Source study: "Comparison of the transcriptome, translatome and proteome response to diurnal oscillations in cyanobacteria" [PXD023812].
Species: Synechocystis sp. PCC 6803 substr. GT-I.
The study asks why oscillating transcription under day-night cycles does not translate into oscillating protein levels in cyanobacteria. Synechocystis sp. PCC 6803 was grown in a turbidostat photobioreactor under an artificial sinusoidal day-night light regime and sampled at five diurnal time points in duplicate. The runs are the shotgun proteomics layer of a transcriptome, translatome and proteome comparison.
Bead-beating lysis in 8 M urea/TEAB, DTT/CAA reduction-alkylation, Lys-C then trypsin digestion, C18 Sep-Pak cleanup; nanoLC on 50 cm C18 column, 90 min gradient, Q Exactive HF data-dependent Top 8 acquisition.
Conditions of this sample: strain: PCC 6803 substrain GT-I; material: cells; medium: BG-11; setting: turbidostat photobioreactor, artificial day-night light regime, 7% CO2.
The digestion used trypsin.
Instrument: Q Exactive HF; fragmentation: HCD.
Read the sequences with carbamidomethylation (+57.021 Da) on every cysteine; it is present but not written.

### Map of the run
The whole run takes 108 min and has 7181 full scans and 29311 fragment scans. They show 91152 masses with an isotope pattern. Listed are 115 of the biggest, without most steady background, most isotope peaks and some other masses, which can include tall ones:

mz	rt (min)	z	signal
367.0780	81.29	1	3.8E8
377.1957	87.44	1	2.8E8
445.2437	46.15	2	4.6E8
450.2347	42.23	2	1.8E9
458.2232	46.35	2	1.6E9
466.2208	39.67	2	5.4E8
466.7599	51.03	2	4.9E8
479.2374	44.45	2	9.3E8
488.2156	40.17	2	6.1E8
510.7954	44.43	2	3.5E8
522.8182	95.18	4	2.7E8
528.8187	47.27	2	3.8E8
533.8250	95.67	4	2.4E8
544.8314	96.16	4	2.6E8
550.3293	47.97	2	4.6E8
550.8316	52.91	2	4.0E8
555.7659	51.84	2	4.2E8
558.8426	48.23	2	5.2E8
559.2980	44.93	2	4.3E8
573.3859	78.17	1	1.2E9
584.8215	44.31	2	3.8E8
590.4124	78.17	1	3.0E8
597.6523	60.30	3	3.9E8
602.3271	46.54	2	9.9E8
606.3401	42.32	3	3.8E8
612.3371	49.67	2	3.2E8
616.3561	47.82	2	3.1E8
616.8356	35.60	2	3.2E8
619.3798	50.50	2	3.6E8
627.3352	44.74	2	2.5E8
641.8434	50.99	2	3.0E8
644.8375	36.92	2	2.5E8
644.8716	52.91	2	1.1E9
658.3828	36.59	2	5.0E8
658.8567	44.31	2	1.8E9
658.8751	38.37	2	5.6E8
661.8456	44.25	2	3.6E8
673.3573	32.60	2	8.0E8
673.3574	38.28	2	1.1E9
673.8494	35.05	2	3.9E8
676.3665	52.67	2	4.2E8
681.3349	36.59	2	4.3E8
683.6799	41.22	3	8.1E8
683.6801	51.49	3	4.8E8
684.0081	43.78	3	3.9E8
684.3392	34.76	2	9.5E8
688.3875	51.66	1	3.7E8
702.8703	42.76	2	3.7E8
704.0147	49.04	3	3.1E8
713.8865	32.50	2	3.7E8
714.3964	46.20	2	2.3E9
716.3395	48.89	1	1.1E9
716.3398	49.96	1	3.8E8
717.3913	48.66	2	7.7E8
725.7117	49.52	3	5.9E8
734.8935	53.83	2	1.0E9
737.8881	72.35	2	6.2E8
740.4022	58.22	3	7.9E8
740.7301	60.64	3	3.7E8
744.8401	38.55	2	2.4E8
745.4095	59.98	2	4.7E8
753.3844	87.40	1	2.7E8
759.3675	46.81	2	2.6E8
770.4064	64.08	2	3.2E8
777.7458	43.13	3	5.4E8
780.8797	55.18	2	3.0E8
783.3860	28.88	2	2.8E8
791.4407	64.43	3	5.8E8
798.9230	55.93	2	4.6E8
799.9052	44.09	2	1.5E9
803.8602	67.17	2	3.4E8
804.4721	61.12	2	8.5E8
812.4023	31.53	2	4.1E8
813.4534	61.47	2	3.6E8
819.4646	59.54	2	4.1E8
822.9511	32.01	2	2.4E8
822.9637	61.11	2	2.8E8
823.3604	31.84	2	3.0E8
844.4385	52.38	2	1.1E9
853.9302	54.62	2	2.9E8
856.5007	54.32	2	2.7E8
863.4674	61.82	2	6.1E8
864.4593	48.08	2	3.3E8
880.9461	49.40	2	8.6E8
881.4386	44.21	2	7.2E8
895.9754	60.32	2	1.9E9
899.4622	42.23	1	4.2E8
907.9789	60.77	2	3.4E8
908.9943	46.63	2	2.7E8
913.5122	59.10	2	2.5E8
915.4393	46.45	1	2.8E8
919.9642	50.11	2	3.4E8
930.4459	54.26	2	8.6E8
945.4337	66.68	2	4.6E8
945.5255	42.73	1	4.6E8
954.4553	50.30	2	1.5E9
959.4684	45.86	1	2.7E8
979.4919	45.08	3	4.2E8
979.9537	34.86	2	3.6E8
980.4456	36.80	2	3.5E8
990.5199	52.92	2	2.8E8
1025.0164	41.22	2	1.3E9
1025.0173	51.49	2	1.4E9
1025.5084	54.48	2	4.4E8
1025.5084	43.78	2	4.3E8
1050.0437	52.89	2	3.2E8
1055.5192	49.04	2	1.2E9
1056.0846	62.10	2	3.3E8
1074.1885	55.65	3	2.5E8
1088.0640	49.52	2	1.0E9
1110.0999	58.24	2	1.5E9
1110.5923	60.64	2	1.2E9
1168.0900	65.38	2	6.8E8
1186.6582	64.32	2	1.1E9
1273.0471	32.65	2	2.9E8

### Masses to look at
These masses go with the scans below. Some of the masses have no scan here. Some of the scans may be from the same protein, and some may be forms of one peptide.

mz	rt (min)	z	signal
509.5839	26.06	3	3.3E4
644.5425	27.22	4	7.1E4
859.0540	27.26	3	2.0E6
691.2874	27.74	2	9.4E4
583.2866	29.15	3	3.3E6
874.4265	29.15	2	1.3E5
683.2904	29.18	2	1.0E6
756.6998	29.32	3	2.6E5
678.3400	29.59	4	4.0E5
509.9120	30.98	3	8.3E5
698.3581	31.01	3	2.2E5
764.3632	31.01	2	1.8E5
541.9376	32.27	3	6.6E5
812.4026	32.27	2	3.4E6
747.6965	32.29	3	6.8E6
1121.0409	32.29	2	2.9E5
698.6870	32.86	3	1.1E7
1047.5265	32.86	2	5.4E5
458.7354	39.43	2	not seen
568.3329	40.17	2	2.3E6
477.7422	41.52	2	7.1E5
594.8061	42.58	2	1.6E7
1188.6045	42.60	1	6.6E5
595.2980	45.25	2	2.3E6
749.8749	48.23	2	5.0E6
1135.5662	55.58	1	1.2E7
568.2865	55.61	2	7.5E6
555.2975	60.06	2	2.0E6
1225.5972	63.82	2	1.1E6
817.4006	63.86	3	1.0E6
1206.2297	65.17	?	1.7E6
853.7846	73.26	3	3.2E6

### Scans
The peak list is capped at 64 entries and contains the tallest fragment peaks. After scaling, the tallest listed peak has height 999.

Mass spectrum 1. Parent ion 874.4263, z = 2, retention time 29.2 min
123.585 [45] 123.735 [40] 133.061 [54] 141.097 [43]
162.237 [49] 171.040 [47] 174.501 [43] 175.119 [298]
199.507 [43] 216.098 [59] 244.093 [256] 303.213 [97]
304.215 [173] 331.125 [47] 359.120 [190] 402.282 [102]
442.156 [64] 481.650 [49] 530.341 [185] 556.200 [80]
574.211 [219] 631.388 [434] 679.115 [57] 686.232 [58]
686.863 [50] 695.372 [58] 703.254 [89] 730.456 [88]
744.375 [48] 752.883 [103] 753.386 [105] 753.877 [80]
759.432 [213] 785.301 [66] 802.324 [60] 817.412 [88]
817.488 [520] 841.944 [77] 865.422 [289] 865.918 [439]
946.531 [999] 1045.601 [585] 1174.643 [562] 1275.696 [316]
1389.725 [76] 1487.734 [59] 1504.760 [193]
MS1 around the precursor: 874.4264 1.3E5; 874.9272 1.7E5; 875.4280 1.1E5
Marked peaks: 175.12 is y1, 216.10 is a2, 244.09 is b2, 303.21 is y2, 331.13 is a3, 359.12 is b3, 402.28 is y3, 530.34 is y5, 556.20 is b5-H2O, 574.21 is b5, 631.39 is y6, 686.23 is b6-NH3, 686.86 is y13-NH3 2+, 695.37 is y13 2+, 703.25 is b6, 730.46 is y7, 744.38 is y14-NH3 2+, 752.88 is y14 2+, 753.39 is y14 2+ isotope, 785.30 is b7-NH3, 802.32 is b7, 817.49 is y8, 865.42 is precursor-H2O 2+, 865.92 is precursor-NH3 2+, 946.53 is y9, 1045.60 is y10, 1174.64 is y11, 1275.70 is y12, 1389.73 is y13, 1487.73 is y14-NH3, 1504.76 is y14
Putative IDs:
1) DQDNTEVESVTGAVKR [almost certain, 99%]
Source protein: Slr0962 protein (slr0962, P72852)

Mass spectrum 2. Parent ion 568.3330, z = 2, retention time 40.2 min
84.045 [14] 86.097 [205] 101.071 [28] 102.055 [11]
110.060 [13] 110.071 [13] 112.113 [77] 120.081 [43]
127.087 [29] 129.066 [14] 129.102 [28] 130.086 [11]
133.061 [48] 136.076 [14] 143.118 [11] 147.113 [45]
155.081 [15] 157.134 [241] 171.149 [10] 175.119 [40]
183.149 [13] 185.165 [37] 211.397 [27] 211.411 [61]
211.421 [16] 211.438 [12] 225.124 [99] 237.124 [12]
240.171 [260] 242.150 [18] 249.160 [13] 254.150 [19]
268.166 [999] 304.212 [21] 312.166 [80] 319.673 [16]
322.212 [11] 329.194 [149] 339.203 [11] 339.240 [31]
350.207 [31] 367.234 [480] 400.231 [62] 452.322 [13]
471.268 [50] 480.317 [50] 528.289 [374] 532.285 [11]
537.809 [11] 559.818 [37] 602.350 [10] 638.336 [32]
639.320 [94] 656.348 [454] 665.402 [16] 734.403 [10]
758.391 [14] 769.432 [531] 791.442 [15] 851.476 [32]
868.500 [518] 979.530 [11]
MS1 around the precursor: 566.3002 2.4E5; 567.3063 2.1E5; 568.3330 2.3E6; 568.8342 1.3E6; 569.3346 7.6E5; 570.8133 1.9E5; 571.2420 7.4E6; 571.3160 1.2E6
Marked peaks: 84.05 is Imm-Q-NH3, 86.10 is Imm-L/I, 101.07 is Imm-Q, 112.11 is a1, 127.09 is int. PG-CO, 129.07 is int. GA, 155.08 is int. PG, 175.12 is y1, 240.17 is a2, 242.15 is int. IQ, 268.17 is b2, 312.17 is y3-NH3, 329.19 is y3, 339.24 is a3, 350.21 is b3-NH3, 367.23 is b3, 400.23 is y4, 452.32 is a4, 471.27 is y5, 480.32 is b4, 528.29 is y6, 559.82 is precursor-NH3 2+, 639.32 is y7-NH3, 656.35 is y7, 665.40 is b6, 769.43 is y8, 851.48 is y9-NH3, 868.50 is y9, 979.53 is y10-NH3
Putative IDs:
1) [Delta:H(2)C(2)]-LQVIQGAAPGR [highly likely, 90%]
Source protein: Phycobilisome 32.1 kDa linker polypeptide, phycocyanin-associated, rod 2 (cpcC2, P73204)

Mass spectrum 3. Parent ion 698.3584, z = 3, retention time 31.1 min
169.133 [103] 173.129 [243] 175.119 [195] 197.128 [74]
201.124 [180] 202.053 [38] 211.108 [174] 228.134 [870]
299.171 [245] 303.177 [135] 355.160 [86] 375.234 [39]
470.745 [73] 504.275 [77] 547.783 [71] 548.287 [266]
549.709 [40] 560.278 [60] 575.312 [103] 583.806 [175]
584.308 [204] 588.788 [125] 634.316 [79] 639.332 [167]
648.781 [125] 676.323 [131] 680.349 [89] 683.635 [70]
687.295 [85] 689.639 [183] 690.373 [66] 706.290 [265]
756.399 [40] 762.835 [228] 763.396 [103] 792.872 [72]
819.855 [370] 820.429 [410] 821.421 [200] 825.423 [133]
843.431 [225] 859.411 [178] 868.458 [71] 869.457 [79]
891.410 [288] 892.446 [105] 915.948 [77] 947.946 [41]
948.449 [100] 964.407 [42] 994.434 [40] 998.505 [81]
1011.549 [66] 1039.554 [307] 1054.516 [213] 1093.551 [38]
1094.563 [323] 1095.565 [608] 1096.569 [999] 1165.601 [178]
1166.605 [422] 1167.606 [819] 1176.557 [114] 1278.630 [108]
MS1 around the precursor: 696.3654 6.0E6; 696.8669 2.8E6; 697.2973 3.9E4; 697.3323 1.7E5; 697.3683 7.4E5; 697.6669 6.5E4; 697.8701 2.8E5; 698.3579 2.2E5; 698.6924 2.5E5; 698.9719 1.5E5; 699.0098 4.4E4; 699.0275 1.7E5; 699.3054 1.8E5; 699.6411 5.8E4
Marked peaks: 175.12 is y1, 375.23 is y3, 470.75 is b9 2+, 504.28 is y4, 575.31 is y5, 584.31 is b5, 756.40 is b7, 763.40 is y7, 825.42 is b8-H2O, 843.43 is b8, 1039.55 is b10, 1054.52 is y10
Putative IDs:
1) ELARNTASPVYAGSTAESLR [almost certain, 99%]
Source protein: Phycobilisome 32.1 kDa linker polypeptide, phycocyanin-associated, rod 2 (cpcC2, P73204)

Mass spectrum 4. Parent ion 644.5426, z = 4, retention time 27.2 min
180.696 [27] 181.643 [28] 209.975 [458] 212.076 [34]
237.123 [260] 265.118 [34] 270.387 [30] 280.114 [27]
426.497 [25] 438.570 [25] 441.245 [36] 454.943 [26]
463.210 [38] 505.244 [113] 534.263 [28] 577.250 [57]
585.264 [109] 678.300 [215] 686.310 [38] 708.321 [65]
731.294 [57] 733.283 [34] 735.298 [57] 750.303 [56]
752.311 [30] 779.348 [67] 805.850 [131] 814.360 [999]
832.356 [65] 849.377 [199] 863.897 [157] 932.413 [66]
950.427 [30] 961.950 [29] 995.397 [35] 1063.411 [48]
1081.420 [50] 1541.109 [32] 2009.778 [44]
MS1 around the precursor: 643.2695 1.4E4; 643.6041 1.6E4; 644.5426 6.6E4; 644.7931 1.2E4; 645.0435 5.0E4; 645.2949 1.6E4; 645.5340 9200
Marked peaks: 237.12 is a2, 265.12 is b2, 463.21 is y3, 577.25 is y4, 585.26 is int. PDRTD, 678.30 is y5, 686.31 is int. PDRTDT, 708.32 is y11 2+, 733.28 is b7-NH3, 750.30 is b7, 779.35 is y6, 805.85 is y13-NH3 2+, 814.36 is y13 2+, 832.36 is b8-NH3, 849.38 is b8, 863.90 is y14 2+
Putative IDs:
1) TYGGQENVVPDRTDTYTTNQCR [highly likely, 90%]
Source protein: Sll0630 protein (sll0630, P74563)

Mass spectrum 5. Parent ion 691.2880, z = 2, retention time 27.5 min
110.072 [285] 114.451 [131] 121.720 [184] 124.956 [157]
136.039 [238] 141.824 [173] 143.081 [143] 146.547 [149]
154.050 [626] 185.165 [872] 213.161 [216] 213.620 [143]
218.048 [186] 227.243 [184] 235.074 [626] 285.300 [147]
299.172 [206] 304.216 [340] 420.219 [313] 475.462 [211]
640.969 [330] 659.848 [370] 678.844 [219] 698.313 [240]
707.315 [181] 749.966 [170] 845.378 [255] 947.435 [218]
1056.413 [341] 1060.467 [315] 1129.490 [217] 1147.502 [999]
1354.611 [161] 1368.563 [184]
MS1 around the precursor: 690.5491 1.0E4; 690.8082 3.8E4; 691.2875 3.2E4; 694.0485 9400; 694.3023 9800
Marked peaks: 235.07 is b2, 420.22 is y4, 698.31 is y6, 845.38 is y7, 1060.47 is y10, 1129.49 is y11-H2O, 1147.50 is y11
Putative IDs:
1) SM[Oxidation]SGGTFYDSGTR [highly likely, 90%]
Source protein: General secretion pathway protein G (hofG, P73704)

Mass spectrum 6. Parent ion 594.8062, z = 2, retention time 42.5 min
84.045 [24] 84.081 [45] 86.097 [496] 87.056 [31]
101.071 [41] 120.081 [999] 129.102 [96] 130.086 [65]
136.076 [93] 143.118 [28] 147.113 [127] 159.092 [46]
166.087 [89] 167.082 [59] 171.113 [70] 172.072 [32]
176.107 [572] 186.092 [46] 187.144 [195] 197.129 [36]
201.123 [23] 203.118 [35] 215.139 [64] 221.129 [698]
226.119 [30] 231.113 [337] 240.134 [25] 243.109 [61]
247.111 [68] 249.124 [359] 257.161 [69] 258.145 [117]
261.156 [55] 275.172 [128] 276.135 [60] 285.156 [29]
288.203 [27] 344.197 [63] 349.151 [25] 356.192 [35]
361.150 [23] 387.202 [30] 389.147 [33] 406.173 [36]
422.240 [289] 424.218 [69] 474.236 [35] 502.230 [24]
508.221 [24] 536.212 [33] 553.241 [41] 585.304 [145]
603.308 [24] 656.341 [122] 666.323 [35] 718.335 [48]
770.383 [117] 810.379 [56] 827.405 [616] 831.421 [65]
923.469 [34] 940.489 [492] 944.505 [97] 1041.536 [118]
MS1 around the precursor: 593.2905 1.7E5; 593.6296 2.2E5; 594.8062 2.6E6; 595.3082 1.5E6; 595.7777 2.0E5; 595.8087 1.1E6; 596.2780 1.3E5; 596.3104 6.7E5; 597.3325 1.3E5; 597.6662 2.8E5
Marked peaks: 84.05 is Imm-Q-NH3, 84.08 is Imm-K-NH3, 86.10 is Imm-L/I, 87.06 is Imm-N, 101.07 is Imm-Q, 120.08 is Imm-F, 129.10 is y1-H2O, 130.09 is y1-NH3, 136.08 is Imm-Y, 143.12 is int. LG-CO, 147.11 is y1, 171.11 is int. LG, 172.07 is int. GN, 187.14 is int. TL-CO, 197.13 is int. TL-H2O, 215.14 is int. TL, 221.13 is a2, 231.11 is b2-H2O, 243.11 is int. GNA, 249.12 is b2, 257.16 is y2-H2O, 258.15 is y2-NH3, 275.17 is y2, 276.14 is int. FQ, 285.16 is int. LGN, 344.20 is b3-H2O, 349.15 is int. NAY, 356.19 is int. LGNA, 406.17 is int. GNAY, 422.24 is y3, 585.30 is y4, 656.34 is y5, 770.38 is y6, 810.38 is y7-NH3, 827.41 is y7, 923.47 is y8-NH3, 940.49 is y8, 1041.54 is y9
Putative IDs:
1) FTLGNAYFQK [almost certain, 99%]
Source protein: Sll0837 protein (sll0837, P73762)

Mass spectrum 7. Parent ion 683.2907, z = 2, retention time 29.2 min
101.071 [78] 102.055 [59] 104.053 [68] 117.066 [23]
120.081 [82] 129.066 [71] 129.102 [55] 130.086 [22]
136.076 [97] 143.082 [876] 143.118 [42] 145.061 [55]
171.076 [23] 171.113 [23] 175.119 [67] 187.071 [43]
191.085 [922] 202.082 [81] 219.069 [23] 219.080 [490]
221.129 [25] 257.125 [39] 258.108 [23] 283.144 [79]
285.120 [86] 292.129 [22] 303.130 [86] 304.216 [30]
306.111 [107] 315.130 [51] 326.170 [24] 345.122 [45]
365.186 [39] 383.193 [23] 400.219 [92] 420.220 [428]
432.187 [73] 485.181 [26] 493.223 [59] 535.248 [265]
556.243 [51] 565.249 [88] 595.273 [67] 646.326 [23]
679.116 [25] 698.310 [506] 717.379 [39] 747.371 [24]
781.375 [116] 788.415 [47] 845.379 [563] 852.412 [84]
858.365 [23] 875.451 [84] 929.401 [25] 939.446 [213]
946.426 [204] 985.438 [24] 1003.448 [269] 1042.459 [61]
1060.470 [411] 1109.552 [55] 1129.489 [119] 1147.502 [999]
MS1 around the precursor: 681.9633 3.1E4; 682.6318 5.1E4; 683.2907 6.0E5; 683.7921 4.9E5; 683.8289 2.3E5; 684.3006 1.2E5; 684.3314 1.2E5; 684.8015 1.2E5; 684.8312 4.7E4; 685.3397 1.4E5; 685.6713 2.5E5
Against scan 5, the neutral mass is about 15.99 Da lighter. The peaks in common include scan 5's y4, y6, y7, y10 and y11. Moved by the same mass: that scan's b2 to 219.08.
Marked peaks: 104.05 is Imm-M, 117.07 is int. SG-CO, 120.08 is Imm-F, 136.08 is Imm-Y, 145.06 is int. SG, 175.12 is y1, 191.09 is a2, 202.08 is int. SGG, 219.08 is b2, 303.13 is int. SGGT, 306.11 is b3, 345.12 is b4-H2O, 420.22 is y4, 493.22 is y9-H2O 2+, 535.25 is y5, 565.25 is y11-H2O 2+, 698.31 is y6, 845.38 is y7, 929.40 is y8-NH3, 946.43 is y8, 985.44 is y9-H2O, 1003.45 is y9, 1042.46 is y10-H2O, 1060.47 is y10, 1129.49 is y11-H2O, 1147.50 is y11
Putative IDs:
1) SMSGGTFYDSGTR [almost certain, 99%]
Source protein: General secretion pathway protein G (hofG, P73704)

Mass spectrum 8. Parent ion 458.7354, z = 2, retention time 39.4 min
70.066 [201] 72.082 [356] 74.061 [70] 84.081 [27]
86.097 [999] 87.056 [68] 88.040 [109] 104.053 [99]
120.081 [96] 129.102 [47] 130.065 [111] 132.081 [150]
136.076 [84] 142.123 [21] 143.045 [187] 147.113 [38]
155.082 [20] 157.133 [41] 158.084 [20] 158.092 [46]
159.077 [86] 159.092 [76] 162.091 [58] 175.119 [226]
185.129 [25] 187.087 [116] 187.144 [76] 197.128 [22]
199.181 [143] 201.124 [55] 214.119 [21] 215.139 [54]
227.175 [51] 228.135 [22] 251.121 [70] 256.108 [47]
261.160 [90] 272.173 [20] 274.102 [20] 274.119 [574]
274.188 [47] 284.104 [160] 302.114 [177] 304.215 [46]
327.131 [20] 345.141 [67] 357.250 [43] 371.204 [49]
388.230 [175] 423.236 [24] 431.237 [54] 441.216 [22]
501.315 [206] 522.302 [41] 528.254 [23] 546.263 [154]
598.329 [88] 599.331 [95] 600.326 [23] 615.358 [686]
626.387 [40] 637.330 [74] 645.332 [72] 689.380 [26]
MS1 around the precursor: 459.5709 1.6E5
Marked peaks: 72.08 is Imm-V, 86.10 is Imm-L/I, 87.06 is Imm-N, 88.04 is a1, 158.09 is y1-NH3, 159.09 is Imm-W, 175.12 is y1, 214.12 is int. NV, 228.14 is int. NI, 274.12 is a2, 274.19 is y2, 284.10 is b2-H2O, 302.11 is b2, 371.20 is y3-NH3, 388.23 is y3, 501.32 is y4, 528.25 is int. WNIN, 598.33 is y5-NH3, 615.36 is y5
Putative IDs:
1) DWNINVR [almost certain, 99%]
Source protein: Sll0630 protein (sll0630, P74563)

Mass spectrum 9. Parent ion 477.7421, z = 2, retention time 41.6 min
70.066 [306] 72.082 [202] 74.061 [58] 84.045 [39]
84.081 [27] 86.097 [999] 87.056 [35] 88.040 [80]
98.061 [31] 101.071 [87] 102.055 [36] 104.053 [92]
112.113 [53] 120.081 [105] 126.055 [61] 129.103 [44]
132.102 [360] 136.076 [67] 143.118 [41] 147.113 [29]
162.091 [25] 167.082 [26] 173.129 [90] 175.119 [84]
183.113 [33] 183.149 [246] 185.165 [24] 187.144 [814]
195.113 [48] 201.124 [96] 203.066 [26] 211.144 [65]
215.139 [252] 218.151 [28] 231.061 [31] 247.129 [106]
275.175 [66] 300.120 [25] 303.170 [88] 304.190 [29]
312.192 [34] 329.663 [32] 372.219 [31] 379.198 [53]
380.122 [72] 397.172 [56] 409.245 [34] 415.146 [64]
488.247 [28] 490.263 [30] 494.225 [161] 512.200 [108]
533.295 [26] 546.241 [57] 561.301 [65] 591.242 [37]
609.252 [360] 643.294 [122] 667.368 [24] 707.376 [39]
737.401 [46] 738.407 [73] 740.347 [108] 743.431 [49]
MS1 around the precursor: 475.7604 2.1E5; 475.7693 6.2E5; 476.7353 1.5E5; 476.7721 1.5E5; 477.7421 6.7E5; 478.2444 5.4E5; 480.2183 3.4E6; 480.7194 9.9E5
Marked peaks: 70.07 is Imm-P, 74.06 is a1, 86.10 is Imm-L/I, 88.04 is Imm-D, 132.10 is y1, 183.15 is int. LP-CO, 187.14 is a2, 195.11 is int. PP, 203.07 is int. SD, 211.14 is int. LP, 215.14 is b2, 231.06 is int. DD, 247.13 is y2, 300.12 is int. PSD, 312.19 is b3, 379.20 is int. PPPS, 397.17 is int. PPSD, 409.25 is b4, 415.15 is int. PSDD, 494.23 is int. PPPSD, 512.20 is int. PPSDD, 546.24 is y5, 609.25 is int. PPPSDD, 643.29 is y6, 740.35 is y7
Putative IDs:
1) TLPPPSDDL [almost certain, 98%]
Source protein: Sll0837 protein (sll0837, P73762)

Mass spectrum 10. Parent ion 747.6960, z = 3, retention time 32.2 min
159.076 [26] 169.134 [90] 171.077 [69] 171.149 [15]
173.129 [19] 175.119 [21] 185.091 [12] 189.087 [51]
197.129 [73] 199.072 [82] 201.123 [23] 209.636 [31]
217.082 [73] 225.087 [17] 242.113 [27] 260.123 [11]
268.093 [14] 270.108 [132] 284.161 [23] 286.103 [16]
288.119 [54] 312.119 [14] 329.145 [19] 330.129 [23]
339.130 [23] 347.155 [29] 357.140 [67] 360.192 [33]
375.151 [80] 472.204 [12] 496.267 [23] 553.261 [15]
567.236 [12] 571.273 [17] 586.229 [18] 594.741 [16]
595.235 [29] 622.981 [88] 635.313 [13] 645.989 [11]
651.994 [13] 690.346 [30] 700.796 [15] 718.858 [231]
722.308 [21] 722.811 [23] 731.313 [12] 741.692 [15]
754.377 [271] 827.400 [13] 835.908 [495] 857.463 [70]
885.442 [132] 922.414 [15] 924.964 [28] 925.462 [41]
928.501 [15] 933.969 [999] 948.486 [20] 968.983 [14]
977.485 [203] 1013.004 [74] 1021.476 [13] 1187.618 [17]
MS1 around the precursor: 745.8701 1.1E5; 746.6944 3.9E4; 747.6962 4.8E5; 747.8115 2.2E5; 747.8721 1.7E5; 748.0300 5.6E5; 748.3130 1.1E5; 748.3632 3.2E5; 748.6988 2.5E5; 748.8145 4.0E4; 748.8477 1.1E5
Marked peaks: 159.08 is int. AS, 169.13 is int. PV-CO, 173.13 is int. SL-CO, 175.12 is y1, 185.09 is int. SP, 189.09 is a2, 197.13 is int. PV, 199.07 is b2-H2O, 201.12 is int. SL, 217.08 is b2, 260.12 is a3, 270.11 is b3-H2O, 284.16 is int. SPV, 288.12 is b3, 347.16 is a4, 357.14 is b4-H2O, 360.19 is int. PVY, 375.15 is b4, 472.20 is b5, 496.27 is y10 2+, 553.26 is b6-H2O, 571.27 is b6, 635.31 is y7, 651.99 is y20 3+, 690.35 is y14 2+, 718.86 is y15 2+, 741.69 is precursor-H2O 3+, 754.38 is y16 2+, 827.40 is y17-NH3 2+, 835.91 is y17 2+, 885.44 is y18 2+, 924.96 is y19-H2O 2+, 925.46 is y19-NH3 2+, 933.97 is y19 2+, 977.49 is y20 2+, 1013.00 is y21 2+
Putative IDs:
1) N[Deamidated]TASPVYAGSTAESLRGTSAGSR [almost certain, 98%]
Source protein: Phycobilisome 32.1 kDa linker polypeptide, phycocyanin-associated, rod 2 (cpcC2, P73204)

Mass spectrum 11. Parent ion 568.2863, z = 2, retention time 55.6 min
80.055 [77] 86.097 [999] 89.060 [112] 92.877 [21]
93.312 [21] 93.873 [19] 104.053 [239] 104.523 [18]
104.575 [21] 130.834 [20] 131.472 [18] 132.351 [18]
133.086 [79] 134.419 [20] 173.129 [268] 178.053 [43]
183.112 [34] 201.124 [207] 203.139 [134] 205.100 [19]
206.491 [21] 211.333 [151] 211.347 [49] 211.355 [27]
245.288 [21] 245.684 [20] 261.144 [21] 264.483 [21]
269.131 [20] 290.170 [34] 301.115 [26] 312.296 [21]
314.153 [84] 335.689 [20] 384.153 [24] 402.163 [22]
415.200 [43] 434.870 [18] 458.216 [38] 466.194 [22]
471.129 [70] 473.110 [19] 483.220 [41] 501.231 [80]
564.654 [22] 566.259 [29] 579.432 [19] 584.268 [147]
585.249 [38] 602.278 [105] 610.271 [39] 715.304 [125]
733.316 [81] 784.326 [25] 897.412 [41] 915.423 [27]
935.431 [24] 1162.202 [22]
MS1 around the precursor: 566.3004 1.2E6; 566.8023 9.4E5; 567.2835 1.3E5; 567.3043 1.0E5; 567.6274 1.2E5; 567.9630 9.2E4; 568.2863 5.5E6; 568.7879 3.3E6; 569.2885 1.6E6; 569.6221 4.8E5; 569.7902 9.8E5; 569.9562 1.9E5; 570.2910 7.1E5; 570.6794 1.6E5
Marked peaks: 86.10 is Imm-L/I, 104.05 is Imm-M, 173.13 is int. TV-CO, 183.11 is int. TV-H2O, 201.12 is int. TV, 203.14 is y2, 290.17 is y3, 301.12 is b3, 384.15 is b4-H2O, 402.16 is b4, 483.22 is b5-H2O, 501.23 is b5, 584.27 is b6-H2O, 585.25 is b6-NH3, 602.28 is b6, 715.30 is b7-H2O, 733.32 is b7, 915.42 is b9-H2O
Putative IDs:
1) QGDTVTMISLA [almost certain, 99%]
Source protein: Phycobilisome 32.1 kDa linker polypeptide, phycocyanin-associated, rod 2 (cpcC2, P73204)

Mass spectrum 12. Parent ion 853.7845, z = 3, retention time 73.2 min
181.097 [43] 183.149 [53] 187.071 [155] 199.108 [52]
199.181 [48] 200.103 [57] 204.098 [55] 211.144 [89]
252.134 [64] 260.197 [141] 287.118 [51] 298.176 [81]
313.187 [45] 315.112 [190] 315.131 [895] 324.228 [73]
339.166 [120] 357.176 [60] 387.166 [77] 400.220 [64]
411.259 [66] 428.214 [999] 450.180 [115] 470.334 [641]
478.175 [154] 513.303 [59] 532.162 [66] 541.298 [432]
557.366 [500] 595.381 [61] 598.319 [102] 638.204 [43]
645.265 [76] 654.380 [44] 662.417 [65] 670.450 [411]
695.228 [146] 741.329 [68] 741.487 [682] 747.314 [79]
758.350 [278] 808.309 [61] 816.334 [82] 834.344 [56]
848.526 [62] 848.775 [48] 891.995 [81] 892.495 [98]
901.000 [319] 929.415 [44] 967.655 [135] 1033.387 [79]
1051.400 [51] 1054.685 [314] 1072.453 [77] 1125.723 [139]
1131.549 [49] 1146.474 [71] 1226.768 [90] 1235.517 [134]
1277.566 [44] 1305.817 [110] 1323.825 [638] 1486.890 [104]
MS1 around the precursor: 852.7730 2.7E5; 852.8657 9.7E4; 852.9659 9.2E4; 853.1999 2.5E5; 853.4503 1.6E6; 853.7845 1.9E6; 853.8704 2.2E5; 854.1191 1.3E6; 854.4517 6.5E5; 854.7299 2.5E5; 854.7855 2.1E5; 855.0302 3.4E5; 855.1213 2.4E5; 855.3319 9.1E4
Marked peaks: no ion series assigned
Putative IDs: unknown

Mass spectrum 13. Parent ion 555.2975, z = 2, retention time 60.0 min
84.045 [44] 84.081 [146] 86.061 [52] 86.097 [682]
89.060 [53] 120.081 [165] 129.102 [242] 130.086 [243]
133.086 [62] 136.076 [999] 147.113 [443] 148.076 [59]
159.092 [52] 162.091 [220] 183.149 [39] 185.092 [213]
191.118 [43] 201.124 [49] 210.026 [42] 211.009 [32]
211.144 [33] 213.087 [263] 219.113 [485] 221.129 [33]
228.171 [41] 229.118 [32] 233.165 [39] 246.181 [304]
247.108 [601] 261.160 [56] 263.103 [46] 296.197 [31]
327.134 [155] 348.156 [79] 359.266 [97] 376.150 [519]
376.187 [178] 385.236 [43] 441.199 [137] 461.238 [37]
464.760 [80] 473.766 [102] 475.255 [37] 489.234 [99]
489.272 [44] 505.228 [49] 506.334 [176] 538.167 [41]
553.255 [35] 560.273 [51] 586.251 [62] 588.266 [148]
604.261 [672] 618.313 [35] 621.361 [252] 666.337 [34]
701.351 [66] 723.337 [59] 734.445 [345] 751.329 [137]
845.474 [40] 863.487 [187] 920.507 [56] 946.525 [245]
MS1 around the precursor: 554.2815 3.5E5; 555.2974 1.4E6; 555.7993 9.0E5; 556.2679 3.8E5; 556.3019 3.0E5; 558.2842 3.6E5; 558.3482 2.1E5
Marked peaks: 84.05 is Imm-E-H2O, 84.08 is Imm-K-NH3, 86.10 is Imm-L/I, 120.08 is Imm-F, 129.10 is y1-H2O, 130.09 is y1-NH3, 136.08 is Imm-Y, 147.11 is y1, 162.09 is a1, 201.12 is int. ID-CO, 219.11 is a2, 228.17 is y2-H2O, 229.12 is int. ID, 233.17 is int. FL-CO, 246.18 is y2, 247.11 is b2, 261.16 is int. FL, 263.10 is int. DF, 348.16 is a3, 359.27 is y3, 376.15 is b3, 376.19 is int. IDF, 461.24 is a4, 475.26 is int. DFLV, 489.23 is b4, 489.27 is int. IDFL, 505.23 is int. EIDF, 506.33 is y4, 586.25 is b5-H2O, 604.26 is b5, 621.36 is y5, 723.34 is a6, 734.45 is y6, 751.33 is b6, 845.47 is y7-H2O, 863.49 is y7, 920.51 is y8
Putative IDs:
1) [Delta:H(2)C(2)]-YGEIDFLVK [highly likely, 85%]
2) other [less likely, 15%]
Source protein: Sll0837 protein (sll0837, P73762)

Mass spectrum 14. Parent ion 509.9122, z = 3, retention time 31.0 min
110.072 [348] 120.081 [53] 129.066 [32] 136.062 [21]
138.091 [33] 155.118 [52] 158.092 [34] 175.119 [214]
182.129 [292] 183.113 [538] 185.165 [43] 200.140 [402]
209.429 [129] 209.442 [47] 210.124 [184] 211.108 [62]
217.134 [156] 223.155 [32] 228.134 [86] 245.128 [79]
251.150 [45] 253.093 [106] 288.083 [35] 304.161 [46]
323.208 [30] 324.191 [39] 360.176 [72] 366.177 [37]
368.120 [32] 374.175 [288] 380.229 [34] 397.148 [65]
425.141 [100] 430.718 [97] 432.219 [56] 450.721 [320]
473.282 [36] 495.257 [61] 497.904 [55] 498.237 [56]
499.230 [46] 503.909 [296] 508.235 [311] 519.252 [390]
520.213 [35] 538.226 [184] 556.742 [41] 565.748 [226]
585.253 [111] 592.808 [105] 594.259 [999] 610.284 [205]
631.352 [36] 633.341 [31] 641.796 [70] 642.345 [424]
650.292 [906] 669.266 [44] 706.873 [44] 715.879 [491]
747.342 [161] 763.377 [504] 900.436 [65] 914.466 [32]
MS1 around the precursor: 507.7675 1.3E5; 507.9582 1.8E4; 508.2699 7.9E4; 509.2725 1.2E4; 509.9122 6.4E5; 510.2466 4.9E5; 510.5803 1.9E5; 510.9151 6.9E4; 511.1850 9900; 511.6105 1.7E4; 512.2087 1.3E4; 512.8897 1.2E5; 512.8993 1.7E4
Marked peaks: 110.07 is Imm-H, 158.09 is y1-NH3, 175.12 is y1, 200.14 is a2, 210.12 is b2-H2O, 211.11 is b2-NH3, 223.16 is int. HL-CO, 228.13 is b2, 251.15 is int. HL, 253.09 is int. DH, 288.08 is int. GN[Deamidated]D, 304.16 is y2, 323.21 is b3-H2O, 324.19 is b3-NH3, 366.18 is int. DHL, 368.12 is int. N[Deamidated]DH, 374.18 is b7-H2O 2+, 380.23 is b4-H2O, 425.14 is int. GN[Deamidated]DH, 430.72 is b8-H2O 2+, 432.22 is y3, 450.72 is y7 2+, 495.26 is b5-H2O, 499.23 is y8-H2O 2+, 503.91 is precursor-H2O 3+, 508.24 is y8 2+, 519.25 is y4, 556.74 is y9-H2O 2+, 565.75 is y9 2+, 585.25 is y10-H2O 2+, 594.26 is y10 2+, 610.28 is b6-H2O, 641.80 is y11-H2O 2+, 650.29 is y5, 747.34 is b7-H2O, 763.38 is y6, 900.44 is y7
Putative IDs:
1) QVLGN[Deamidated]DHLMSQER [almost certain, 99%]
Source protein: Phycobilisome 32.1 kDa linker polypeptide, phycocyanin-associated, rod 2 (cpcC2, P73204)

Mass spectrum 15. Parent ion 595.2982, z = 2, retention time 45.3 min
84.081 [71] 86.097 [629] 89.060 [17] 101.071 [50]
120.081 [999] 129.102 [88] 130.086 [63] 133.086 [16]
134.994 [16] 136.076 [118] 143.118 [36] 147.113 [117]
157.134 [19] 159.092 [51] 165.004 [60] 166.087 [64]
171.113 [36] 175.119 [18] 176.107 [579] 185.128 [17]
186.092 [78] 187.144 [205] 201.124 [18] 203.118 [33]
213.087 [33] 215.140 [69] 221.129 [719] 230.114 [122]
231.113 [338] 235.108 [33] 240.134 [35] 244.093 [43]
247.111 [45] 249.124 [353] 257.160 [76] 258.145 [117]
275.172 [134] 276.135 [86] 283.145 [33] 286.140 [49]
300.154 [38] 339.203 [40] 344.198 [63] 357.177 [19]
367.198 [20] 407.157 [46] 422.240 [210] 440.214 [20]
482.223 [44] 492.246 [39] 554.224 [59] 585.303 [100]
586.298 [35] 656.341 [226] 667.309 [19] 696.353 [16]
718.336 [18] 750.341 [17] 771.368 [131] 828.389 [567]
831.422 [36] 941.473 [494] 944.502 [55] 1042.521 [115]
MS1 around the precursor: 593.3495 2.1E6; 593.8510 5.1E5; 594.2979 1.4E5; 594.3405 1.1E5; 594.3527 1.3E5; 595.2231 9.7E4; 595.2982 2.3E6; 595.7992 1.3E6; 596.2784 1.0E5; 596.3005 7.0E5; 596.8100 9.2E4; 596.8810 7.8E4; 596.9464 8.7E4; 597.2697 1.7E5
Relative to scan 6, the neutral mass is about 0.98 Da heavier. Recurring here: scan 6's b2, y1, y2, y3, y4 and y5. Moved by the same mass: that scan's y6 to 771.37, y7 to 828.39, y8 to 941.47, y9 to 1042.52.
Marked peaks: 84.08 is Imm-K-NH3, 86.10 is Imm-L/I, 101.07 is Imm-Q, 120.08 is Imm-F, 129.10 is y1-H2O, 130.09 is y1-NH3, 136.08 is Imm-Y, 143.12 is int. LG-CO, 147.11 is y1, 171.11 is int. LG, 187.14 is int. TL-CO, 215.14 is int. TL, 221.13 is a2, 231.11 is b2-H2O, 235.11 is int. AY, 244.09 is int. GN[Deamidated]A, 249.12 is b2, 257.16 is y2-H2O, 258.15 is y2-NH3, 275.17 is y2, 276.14 is int. FQ, 286.14 is int. LGN[Deamidated], 344.20 is b3-H2O, 357.18 is int. LGN[Deamidated]A, 407.16 is int. GN[Deamidated]AY, 422.24 is y3, 585.30 is y4, 586.30 is precursor-H2O 2+, 656.34 is y5, 750.34 is b7-H2O, 771.37 is y6, 828.39 is y7, 941.47 is y8, 1042.52 is y9
Putative IDs:
1) FTLGN[Deamidated]AYFQK [almost certain, 99%]
Source protein: Sll0837 protein (sll0837, P73762)

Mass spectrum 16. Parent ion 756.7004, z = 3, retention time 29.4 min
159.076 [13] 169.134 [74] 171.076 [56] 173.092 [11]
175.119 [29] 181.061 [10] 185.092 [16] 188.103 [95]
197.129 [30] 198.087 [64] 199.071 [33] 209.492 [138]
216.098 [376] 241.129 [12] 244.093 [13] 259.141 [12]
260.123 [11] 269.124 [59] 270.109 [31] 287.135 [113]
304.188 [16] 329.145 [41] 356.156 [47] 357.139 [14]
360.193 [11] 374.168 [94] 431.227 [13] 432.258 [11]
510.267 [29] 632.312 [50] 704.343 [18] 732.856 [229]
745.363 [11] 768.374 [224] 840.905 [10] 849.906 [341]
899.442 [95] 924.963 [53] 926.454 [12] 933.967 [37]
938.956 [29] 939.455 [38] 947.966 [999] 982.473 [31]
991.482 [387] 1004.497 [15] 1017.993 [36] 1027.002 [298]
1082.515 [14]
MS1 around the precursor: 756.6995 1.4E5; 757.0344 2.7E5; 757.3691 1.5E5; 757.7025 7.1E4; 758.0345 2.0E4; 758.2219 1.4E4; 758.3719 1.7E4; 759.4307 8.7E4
Marked peaks: 159.08 is int. AS, 169.13 is int. PV-CO, 173.09 is int. TA, 175.12 is y1, 185.09 is int. SP, 188.10 is a2, 197.13 is int. PV, 198.09 is b2-H2O, 199.07 is b2-NH3, 216.10 is b2, 259.14 is a3, 260.12 is int. TAS, 269.12 is b3-H2O, 270.11 is b3-NH3, 287.14 is b3, 356.16 is b4-H2O, 357.14 is b4-NH3, 360.19 is int. PVY, 374.17 is b4, 431.23 is int. PVYA, 510.27 is y10 2+, 704.34 is y14 2+, 732.86 is y15 2+, 768.37 is y16 2+, 840.91 is y17-H2O 2+, 849.91 is y17 2+, 899.44 is y18 2+, 938.96 is y19-H2O 2+, 939.46 is y19-NH3 2+, 947.97 is y19 2+, 982.47 is y20-H2O 2+, 991.48 is y20 2+, 1017.99 is y21-H2O 2+, 1027.00 is y21 2+
Putative IDs:
1) NTASPVYAGSTAES[Formyl]LRGTSAGSR [less likely, 10%]
2) NTASPVYAGSTAESLRGTSAGS[Formyl]R [less likely, 10%]
3) NTASPVYAGSTAESLRGTS[Formyl]AGSR [less likely, 10%]
4) NTASPVYAGSTAESLRGT[Formyl]SAGSR [less likely, 5%]
5) other [more likely than not, 65%]
Source protein: Phycobilisome 32.1 kDa linker polypeptide, phycocyanin-associated, rod 2 (cpcC2, P73204), if the peptide is right

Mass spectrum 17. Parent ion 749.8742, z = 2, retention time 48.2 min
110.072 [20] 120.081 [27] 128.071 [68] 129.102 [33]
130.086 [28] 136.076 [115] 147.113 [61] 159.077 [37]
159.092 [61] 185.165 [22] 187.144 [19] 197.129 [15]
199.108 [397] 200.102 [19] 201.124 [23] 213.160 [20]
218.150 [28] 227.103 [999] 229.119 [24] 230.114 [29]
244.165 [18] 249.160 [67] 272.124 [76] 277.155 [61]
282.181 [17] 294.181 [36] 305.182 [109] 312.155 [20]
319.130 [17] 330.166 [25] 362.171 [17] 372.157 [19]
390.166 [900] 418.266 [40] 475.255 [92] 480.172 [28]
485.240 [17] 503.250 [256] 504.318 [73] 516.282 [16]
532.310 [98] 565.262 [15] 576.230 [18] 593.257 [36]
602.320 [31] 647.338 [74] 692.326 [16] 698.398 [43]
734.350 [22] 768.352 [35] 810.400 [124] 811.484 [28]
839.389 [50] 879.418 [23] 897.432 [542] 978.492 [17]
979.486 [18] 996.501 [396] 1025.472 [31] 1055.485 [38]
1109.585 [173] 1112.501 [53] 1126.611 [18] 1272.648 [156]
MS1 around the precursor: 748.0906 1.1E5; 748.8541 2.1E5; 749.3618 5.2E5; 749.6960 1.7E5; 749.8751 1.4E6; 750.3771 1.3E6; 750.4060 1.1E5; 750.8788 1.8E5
Marked peaks: 129.10 is y1-H2O, 130.09 is y1-NH3, 136.08 is Imm-Y, 147.11 is y1, 159.08 is int. SA, 185.17 is int. LV-CO, 199.11 is a2, 201.12 is y2-NH3, 213.16 is int. LV, 218.15 is y2, 227.10 is b2, 249.16 is int. YL-CO, 277.16 is int. YL, 305.18 is y3, 362.17 is a3, 372.16 is b3-H2O, 390.17 is b3, 418.27 is y4, 475.26 is a4, 480.17 is int. SYDN, 485.24 is b4-H2O, 503.25 is b4, 532.31 is y5, 602.32 is b5, 647.34 is y6, 810.40 is y7, 879.42 is y8-H2O, 897.43 is y8, 978.49 is y9-H2O, 996.50 is y9, 1109.59 is y10, 1272.65 is y11
Putative IDs:
1) [Delta:H(2)C(2)]-AEYLVSYDNLSAK [more likely than not, 80%]
2) other [less likely, 20%]
Source protein: Phycobilisome 32.1 kDa linker polypeptide, phycocyanin-associated, rod 2 (cpcC2, P73204), if the peptide is right

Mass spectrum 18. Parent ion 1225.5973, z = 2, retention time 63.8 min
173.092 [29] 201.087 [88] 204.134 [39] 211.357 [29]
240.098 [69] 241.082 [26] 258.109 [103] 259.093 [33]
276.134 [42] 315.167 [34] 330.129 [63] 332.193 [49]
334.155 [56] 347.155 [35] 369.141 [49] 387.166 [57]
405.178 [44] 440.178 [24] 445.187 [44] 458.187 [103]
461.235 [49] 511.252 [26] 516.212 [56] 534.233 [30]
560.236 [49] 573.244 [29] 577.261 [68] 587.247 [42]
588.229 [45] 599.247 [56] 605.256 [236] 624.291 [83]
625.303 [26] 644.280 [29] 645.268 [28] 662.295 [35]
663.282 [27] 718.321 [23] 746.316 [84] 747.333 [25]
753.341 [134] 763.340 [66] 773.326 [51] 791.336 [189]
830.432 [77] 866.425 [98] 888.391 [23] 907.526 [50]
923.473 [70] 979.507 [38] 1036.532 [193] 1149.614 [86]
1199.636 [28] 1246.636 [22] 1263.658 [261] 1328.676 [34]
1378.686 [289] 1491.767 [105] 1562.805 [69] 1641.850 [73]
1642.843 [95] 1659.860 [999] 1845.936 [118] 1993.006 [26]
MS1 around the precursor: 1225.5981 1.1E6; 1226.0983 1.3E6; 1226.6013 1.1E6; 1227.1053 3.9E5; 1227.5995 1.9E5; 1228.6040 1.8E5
Marked peaks: 173.09 is a2, 201.09 is b2, 204.13 is y2, 240.10 is int. EQ-H2O, 241.08 is int. EE-H2O, 258.11 is int. EQ, 259.09 is int. EE, 276.13 is int. QF, 315.17 is y3-NH3, 330.13 is b3, 332.19 is y3, 334.16 is int. FW, 387.17 is int. EQF-H2O, 405.18 is int. EQF, 440.18 is b4-H2O, 458.19 is b4, 461.24 is y4, 511.25 is int. PALN[Deamidated]N, 577.26 is a5, 587.25 is b5-H2O, 588.23 is b5-NH3, 605.26 is b5, 753.34 is y6, 763.34 is a6, 773.33 is b6-H2O, 791.34 is b6, 830.43 is y15 2+, 866.43 is y7, 888.39 is b7, 923.47 is y16 2+, 979.51 is y8, 1036.53 is y9, 1149.61 is y10, 1246.64 is y11-NH3, 1263.66 is y11, 1378.69 is y12, 1491.77 is y13, 1562.81 is y14, 1641.85 is y15-H2O, 1642.84 is y15-NH3, 1659.86 is y15, 1845.94 is y16, 1993.01 is y17
Putative IDs:
1) AEEQFWPALN[Deamidated]NIGLIEYEQGK [almost certain, 98%]
Source protein: Sll0837 protein (sll0837, P73762)

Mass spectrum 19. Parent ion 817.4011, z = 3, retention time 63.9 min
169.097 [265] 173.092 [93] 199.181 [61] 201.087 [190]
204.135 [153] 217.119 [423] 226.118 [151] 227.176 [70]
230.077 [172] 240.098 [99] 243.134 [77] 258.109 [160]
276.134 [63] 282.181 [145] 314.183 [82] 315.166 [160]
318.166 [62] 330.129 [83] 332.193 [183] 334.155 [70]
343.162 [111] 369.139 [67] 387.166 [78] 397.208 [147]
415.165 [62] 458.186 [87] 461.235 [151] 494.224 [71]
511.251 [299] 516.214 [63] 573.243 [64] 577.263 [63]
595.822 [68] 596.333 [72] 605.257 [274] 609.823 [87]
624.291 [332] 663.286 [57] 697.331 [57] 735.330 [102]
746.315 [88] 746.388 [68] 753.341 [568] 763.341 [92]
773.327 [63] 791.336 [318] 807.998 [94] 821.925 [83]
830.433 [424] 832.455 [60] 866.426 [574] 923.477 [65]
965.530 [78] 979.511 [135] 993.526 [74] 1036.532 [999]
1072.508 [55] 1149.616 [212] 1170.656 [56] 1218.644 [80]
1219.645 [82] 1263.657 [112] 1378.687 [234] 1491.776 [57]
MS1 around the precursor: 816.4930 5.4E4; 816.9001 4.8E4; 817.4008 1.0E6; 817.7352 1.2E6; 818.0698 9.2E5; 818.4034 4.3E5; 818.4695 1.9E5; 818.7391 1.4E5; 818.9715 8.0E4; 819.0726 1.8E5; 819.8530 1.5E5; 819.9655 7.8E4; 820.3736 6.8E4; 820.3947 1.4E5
The same neutral mass as scan 18, at another charge and at about the same time. Recurring here: that scan's y8, y9, y10, y11, y12, y13, y15 2+ and y16 2+.
Marked peaks: 169.10 is int. PA, 173.09 is a2, 199.18 is int. LI-CO, 201.09 is b2, 204.14 is y2, 227.18 is int. LI, 230.08 is int. N[Deamidated]N, 240.10 is int. EQ-H2O, 243.13 is int. IE, 258.11 is int. EQ, 276.13 is int. QF, 282.18 is int. PAL, 314.18 is y3-H2O, 315.17 is y3-NH3, 330.13 is b3, 332.19 is y3, 334.16 is int. FW, 343.16 is int. LN[Deamidated]N, 397.21 is int. PALN[Deamidated], 458.19 is b4, 461.24 is y4, 511.25 is int. PALN[Deamidated]N, 577.26 is a5, 605.26 is b5, 735.33 is y6-H2O, 746.39 is y13 2+, 753.34 is y6, 763.34 is a6, 773.33 is b6-H2O, 791.34 is b6, 821.93 is y15-NH3 2+, 830.43 is y15 2+, 866.43 is y7, 923.48 is y16 2+, 979.51 is y8, 1036.53 is y9, 1072.51 is b9, 1149.62 is y10, 1263.66 is y11, 1378.69 is y12, 1491.78 is y13
Putative IDs:
1) AEEQFWPALN[Deamidated]NIGLIEYEQGK [highly likely, 85%]
2) AEEQFWPALNN[Deamidated]IGLIEYEQGK [less likely, 10%]
Source protein: Sll0837 protein (sll0837, P73762)

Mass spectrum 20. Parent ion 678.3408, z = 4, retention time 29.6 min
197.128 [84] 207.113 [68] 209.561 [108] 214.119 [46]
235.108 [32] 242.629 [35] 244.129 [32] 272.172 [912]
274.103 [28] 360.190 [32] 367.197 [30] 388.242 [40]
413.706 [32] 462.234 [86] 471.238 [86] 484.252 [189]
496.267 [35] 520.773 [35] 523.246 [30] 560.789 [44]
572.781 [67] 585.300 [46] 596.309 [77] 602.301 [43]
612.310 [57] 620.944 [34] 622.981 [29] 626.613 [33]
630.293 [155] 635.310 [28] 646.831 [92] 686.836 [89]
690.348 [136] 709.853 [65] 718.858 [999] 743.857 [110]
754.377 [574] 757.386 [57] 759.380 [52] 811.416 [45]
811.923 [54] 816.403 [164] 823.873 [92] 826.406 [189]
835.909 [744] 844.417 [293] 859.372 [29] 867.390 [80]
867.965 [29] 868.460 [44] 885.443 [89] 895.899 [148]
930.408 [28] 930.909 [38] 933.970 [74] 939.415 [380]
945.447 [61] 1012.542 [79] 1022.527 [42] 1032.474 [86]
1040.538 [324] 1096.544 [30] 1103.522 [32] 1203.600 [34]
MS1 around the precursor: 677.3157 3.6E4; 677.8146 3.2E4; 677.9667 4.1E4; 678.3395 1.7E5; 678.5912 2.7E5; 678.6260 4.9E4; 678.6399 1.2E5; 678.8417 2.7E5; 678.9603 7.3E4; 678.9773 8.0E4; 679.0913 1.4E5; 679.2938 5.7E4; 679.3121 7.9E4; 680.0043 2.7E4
Against scan 10, the neutral mass is about 469.27 Da heavier. Recurring here: that scan's y7, y10 2+, y14 2+, y15 2+, y16 2+, y17 2+, y18 2+ and y19 2+. Moved by the same mass: that scan's b3 to 757.39 (b7 here), b4 to 844.42 (b8 here), b6 to 1040.54 (b10 here).
Marked peaks: 197.13 is int. PV, 207.11 is int. YA-CO, 235.11 is int. YA, 360.19 is int. PVY, 413.71 is b8-H2O 2+, 462.23 is b9-H2O 2+, 471.24 is b9 2+, 496.27 is y10 2+, 520.77 is b10 2+, 560.79 is y11 2+, 585.30 is b5, 596.31 is y12 2+, 602.30 is b11 2+, 622.98 is y19 3+, 635.31 is y7, 646.83 is y13 2+, 690.35 is y14 2+, 709.85 is b14 2+, 718.86 is y15 2+, 754.38 is y16 2+, 757.39 is b7, 826.41 is b8-H2O, 835.91 is y17 2+, 844.42 is b8, 885.44 is y18 2+, 933.97 is y19 2+, 1012.54 is a10, 1022.53 is b10-H2O, 1040.54 is b10, 1203.60 is b11
Putative IDs:
1) ELARN[Deamidated]TASPVYAGSTAESLRGTSAGSR [highly likely, 95%]
Source protein: Phycobilisome 32.1 kDa linker polypeptide, phycocyanin-associated, rod 2 (cpcC2, P73204)

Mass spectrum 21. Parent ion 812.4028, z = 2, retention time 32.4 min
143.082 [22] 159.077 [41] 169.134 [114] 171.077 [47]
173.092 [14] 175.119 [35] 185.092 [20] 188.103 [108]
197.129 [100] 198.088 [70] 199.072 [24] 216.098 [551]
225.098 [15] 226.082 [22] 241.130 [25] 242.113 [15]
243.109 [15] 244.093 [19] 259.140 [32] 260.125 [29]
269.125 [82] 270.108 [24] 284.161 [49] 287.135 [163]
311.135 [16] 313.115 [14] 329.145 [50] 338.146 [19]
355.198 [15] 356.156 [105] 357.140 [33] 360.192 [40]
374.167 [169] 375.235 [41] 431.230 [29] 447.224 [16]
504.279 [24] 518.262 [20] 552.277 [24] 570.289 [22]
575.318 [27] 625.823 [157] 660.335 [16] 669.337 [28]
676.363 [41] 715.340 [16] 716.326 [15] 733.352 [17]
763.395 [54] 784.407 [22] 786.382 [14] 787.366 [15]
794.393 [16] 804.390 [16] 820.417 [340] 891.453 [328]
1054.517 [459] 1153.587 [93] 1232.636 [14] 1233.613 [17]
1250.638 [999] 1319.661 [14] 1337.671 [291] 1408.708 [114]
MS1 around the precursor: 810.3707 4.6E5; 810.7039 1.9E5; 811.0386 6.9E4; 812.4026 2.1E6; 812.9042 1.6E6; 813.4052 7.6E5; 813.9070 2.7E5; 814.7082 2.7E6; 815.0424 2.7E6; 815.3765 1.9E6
Against scan 3, this peptide measures about 469.26 Da lighter. Recurring here: that scan's y1, y3, y4, y5, y7 and y10. Moved by the same mass: that scan's b7 to 287.14 (b3 here), b8 to 374.17 (b4 here), b10 to 570.29 (b6 here).
Marked peaks: 159.08 is int. AS, 169.13 is int. PV-CO, 173.09 is int. TA, 175.12 is y1, 185.09 is int. SP, 188.10 is a2, 197.13 is int. PV, 198.09 is b2-H2O, 199.07 is b2-NH3, 216.10 is b2, 242.11 is int. TAS-H2O, 259.14 is a3, 260.13 is int. TAS, 269.13 is b3-H2O, 270.11 is b3-NH3, 284.16 is int. SPV, 287.14 is b3, 355.20 is int. ASPV, 356.16 is b4-H2O, 357.14 is b4-NH3, 360.19 is int. PVY, 374.17 is b4, 375.24 is y3, 431.23 is int. PVYA, 447.22 is int. SPVY, 504.28 is y4, 552.28 is b6-H2O, 570.29 is b6, 575.32 is y5, 625.82 is y12 2+, 660.34 is y13-H2O 2+, 669.34 is y13 2+, 676.36 is y6, 715.34 is b7-H2O, 716.33 is b7-NH3, 733.35 is b7, 763.40 is y7, 786.38 is b8-H2O, 787.37 is b8-NH3, 804.39 is b8, 820.42 is y8, 891.45 is y9, 1054.52 is y10, 1153.59 is y11, 1232.64 is y12-H2O, 1233.61 is y12-NH3, 1250.64 is y12, 1319.66 is y13-H2O, 1337.67 is y13, 1408.71 is y14
Putative IDs:
1) NTASPVYAGSTAESLR [almost certain, 99%]
Source protein: Phycobilisome 32.1 kDa linker polypeptide, phycocyanin-associated, rod 2 (cpcC2, P73204)

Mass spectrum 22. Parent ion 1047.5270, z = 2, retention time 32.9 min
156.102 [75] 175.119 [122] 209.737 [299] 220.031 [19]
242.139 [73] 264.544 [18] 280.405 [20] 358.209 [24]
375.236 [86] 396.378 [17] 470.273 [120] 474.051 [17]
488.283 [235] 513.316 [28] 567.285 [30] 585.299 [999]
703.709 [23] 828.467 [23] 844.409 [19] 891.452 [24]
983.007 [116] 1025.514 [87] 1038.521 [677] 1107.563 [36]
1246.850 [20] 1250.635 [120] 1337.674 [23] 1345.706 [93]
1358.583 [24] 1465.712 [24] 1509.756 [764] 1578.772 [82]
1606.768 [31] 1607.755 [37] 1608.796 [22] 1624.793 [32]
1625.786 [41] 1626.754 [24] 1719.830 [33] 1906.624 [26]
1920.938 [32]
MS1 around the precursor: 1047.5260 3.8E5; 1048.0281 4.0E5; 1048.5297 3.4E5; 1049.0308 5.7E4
Relative to scan 3, this peptide measures about 0.99 Da heavier. Recurring here: that scan's y1 and y3. Moved by the same mass: that scan's b5 to 585.30, b8 to 844.41.
Marked peaks: 175.12 is y1, 358.21 is y3-NH3, 375.24 is y3, 470.27 is b4, 567.29 is b5-H2O, 585.30 is b5, 844.41 is b8, 891.45 is y9, 983.01 is y19 2+, 1038.52 is precursor-H2O 2+, 1250.64 is y12, 1337.67 is y13, 1509.76 is y15, 1606.77 is y16-H2O, 1607.76 is y16-NH3, 1624.79 is y16, 1625.79 is y16 isotope, 1719.83 is b17
Putative IDs:
1) ELARN[Deamidated]TASPVYAGSTAESLR [highly likely, 90%]
Source protein: Phycobilisome 32.1 kDa linker polypeptide, phycocyanin-associated, rod 2 (cpcC2, P73204)

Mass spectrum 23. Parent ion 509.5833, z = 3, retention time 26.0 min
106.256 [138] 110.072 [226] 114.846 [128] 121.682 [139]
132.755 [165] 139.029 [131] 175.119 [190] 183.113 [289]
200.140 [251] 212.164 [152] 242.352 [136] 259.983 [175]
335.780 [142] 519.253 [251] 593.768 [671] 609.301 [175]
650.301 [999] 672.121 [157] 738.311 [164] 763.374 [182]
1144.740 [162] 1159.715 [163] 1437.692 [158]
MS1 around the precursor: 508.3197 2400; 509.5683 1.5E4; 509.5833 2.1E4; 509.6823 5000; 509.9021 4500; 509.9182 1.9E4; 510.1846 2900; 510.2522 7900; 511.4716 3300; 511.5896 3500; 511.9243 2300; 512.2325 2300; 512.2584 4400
Compared with scan 14, the neutral mass is about 0.99 Da lighter. The peaks in common include that scan's y1, y4, y5 and y6. Moved by the same mass, divided by the ion's charge: that scan's y10 2+ to 593.77.
Marked peaks: 110.07 is Imm-H, 175.12 is y1, 200.14 is a2, 519.25 is y4, 593.77 is y10 2+, 609.30 is b6-H2O, 650.30 is y5, 763.37 is y6
Putative IDs:
1) QVLGNDHLMSQER [highly likely, 90%]
Source protein: Phycobilisome 32.1 kDa linker polypeptide, phycocyanin-associated, rod 2 (cpcC2, P73204)

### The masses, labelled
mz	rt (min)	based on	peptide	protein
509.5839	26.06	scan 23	QVLGNDHLMSQER	cpcC2
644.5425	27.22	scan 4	TYGGQENVVPDRTDTYTTNQCR	Sll0630 protein (P74563)
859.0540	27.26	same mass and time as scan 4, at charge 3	TYGGQENVVPDRTDTYTTNQCR	Sll0630 protein (P74563)
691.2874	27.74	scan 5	SM[Oxidation]SGGTFYDSGTR	hofG
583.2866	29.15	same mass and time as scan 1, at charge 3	DQDNTEVESVTGAVKR	Slr0962 protein (P72852)
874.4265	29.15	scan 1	DQDNTEVESVTGAVKR	Slr0962 protein (P72852)
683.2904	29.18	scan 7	SMSGGTFYDSGTR	hofG
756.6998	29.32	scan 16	NTASPVYAGSTAES[Formyl]LRGTSAGSR (only a guess)	cpcC2, if the peptide is right
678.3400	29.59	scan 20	ELARN[Deamidated]TASPVYAGSTAESLRGTSAGSR	cpcC2
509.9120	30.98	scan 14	QVLGN[Deamidated]DHLMSQER	cpcC2
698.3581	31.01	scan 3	ELARNTASPVYAGSTAESLR	cpcC2
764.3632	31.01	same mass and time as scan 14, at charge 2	QVLGN[Deamidated]DHLMSQER	cpcC2
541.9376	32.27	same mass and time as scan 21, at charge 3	NTASPVYAGSTAESLR	cpcC2
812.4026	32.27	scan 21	NTASPVYAGSTAESLR	cpcC2
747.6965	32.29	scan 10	N[Deamidated]TASPVYAGSTAESLRGTSAGSR	cpcC2
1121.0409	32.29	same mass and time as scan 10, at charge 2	N[Deamidated]TASPVYAGSTAESLRGTSAGSR	cpcC2
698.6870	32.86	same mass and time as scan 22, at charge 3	ELARN[Deamidated]TASPVYAGSTAESLR	cpcC2
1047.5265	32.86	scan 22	ELARN[Deamidated]TASPVYAGSTAESLR	cpcC2
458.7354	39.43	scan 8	DWNINVR	Sll0630 protein (P74563)
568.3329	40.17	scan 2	[Delta:H(2)C(2)]-LQVIQGAAPGR	cpcC2
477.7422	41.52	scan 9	TLPPPSDDL	Sll0837 protein (P73762)
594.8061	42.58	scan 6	FTLGNAYFQK	Sll0837 protein (P73762)
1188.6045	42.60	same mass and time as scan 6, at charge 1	FTLGNAYFQK	Sll0837 protein (P73762)
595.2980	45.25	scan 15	FTLGN[Deamidated]AYFQK	Sll0837 protein (P73762)
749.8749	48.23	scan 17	[Delta:H(2)C(2)]-AEYLVSYDNLSAK (uncertain)	cpcC2, if the peptide is right
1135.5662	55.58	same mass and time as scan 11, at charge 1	QGDTVTMISLA	cpcC2
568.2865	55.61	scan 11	QGDTVTMISLA	cpcC2
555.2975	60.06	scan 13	[Delta:H(2)C(2)]-YGEIDFLVK	Sll0837 protein (P73762)
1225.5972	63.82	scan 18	AEEQFWPALN[Deamidated]NIGLIEYEQGK	Sll0837 protein (P73762)
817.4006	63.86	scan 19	AEEQFWPALN[Deamidated]NIGLIEYEQGK (site uncertain)	Sll0837 protein (P73762)
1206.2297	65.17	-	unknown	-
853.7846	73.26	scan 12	unknown	-

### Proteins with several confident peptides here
- Scans 2, 3, 10, 11, 14, 20, 21, 22 and 23: 7 peptides of Phycobilisome 32.1 kDa linker polypeptide, phycocyanin-associated, rod 2 (cpcC2, P73204). These scans cover residues 42-54, 193-219, 225-235 and 263-273 of its 273 residues. Scans 16 and 17 may belong here too.
- Scans 4 and 8: 2 peptides of Sll0630 protein (sll0630, P74563). These scans cover residues 90-111 and 139-145 of its 145 residues.
- Scans 6, 9, 13, 15, 18 and 19: 4 peptides of Sll0837 protein (sll0837, P73762). These scans cover residues 121-130, 180-200, 252-260 and 286-294 of its 294 residues.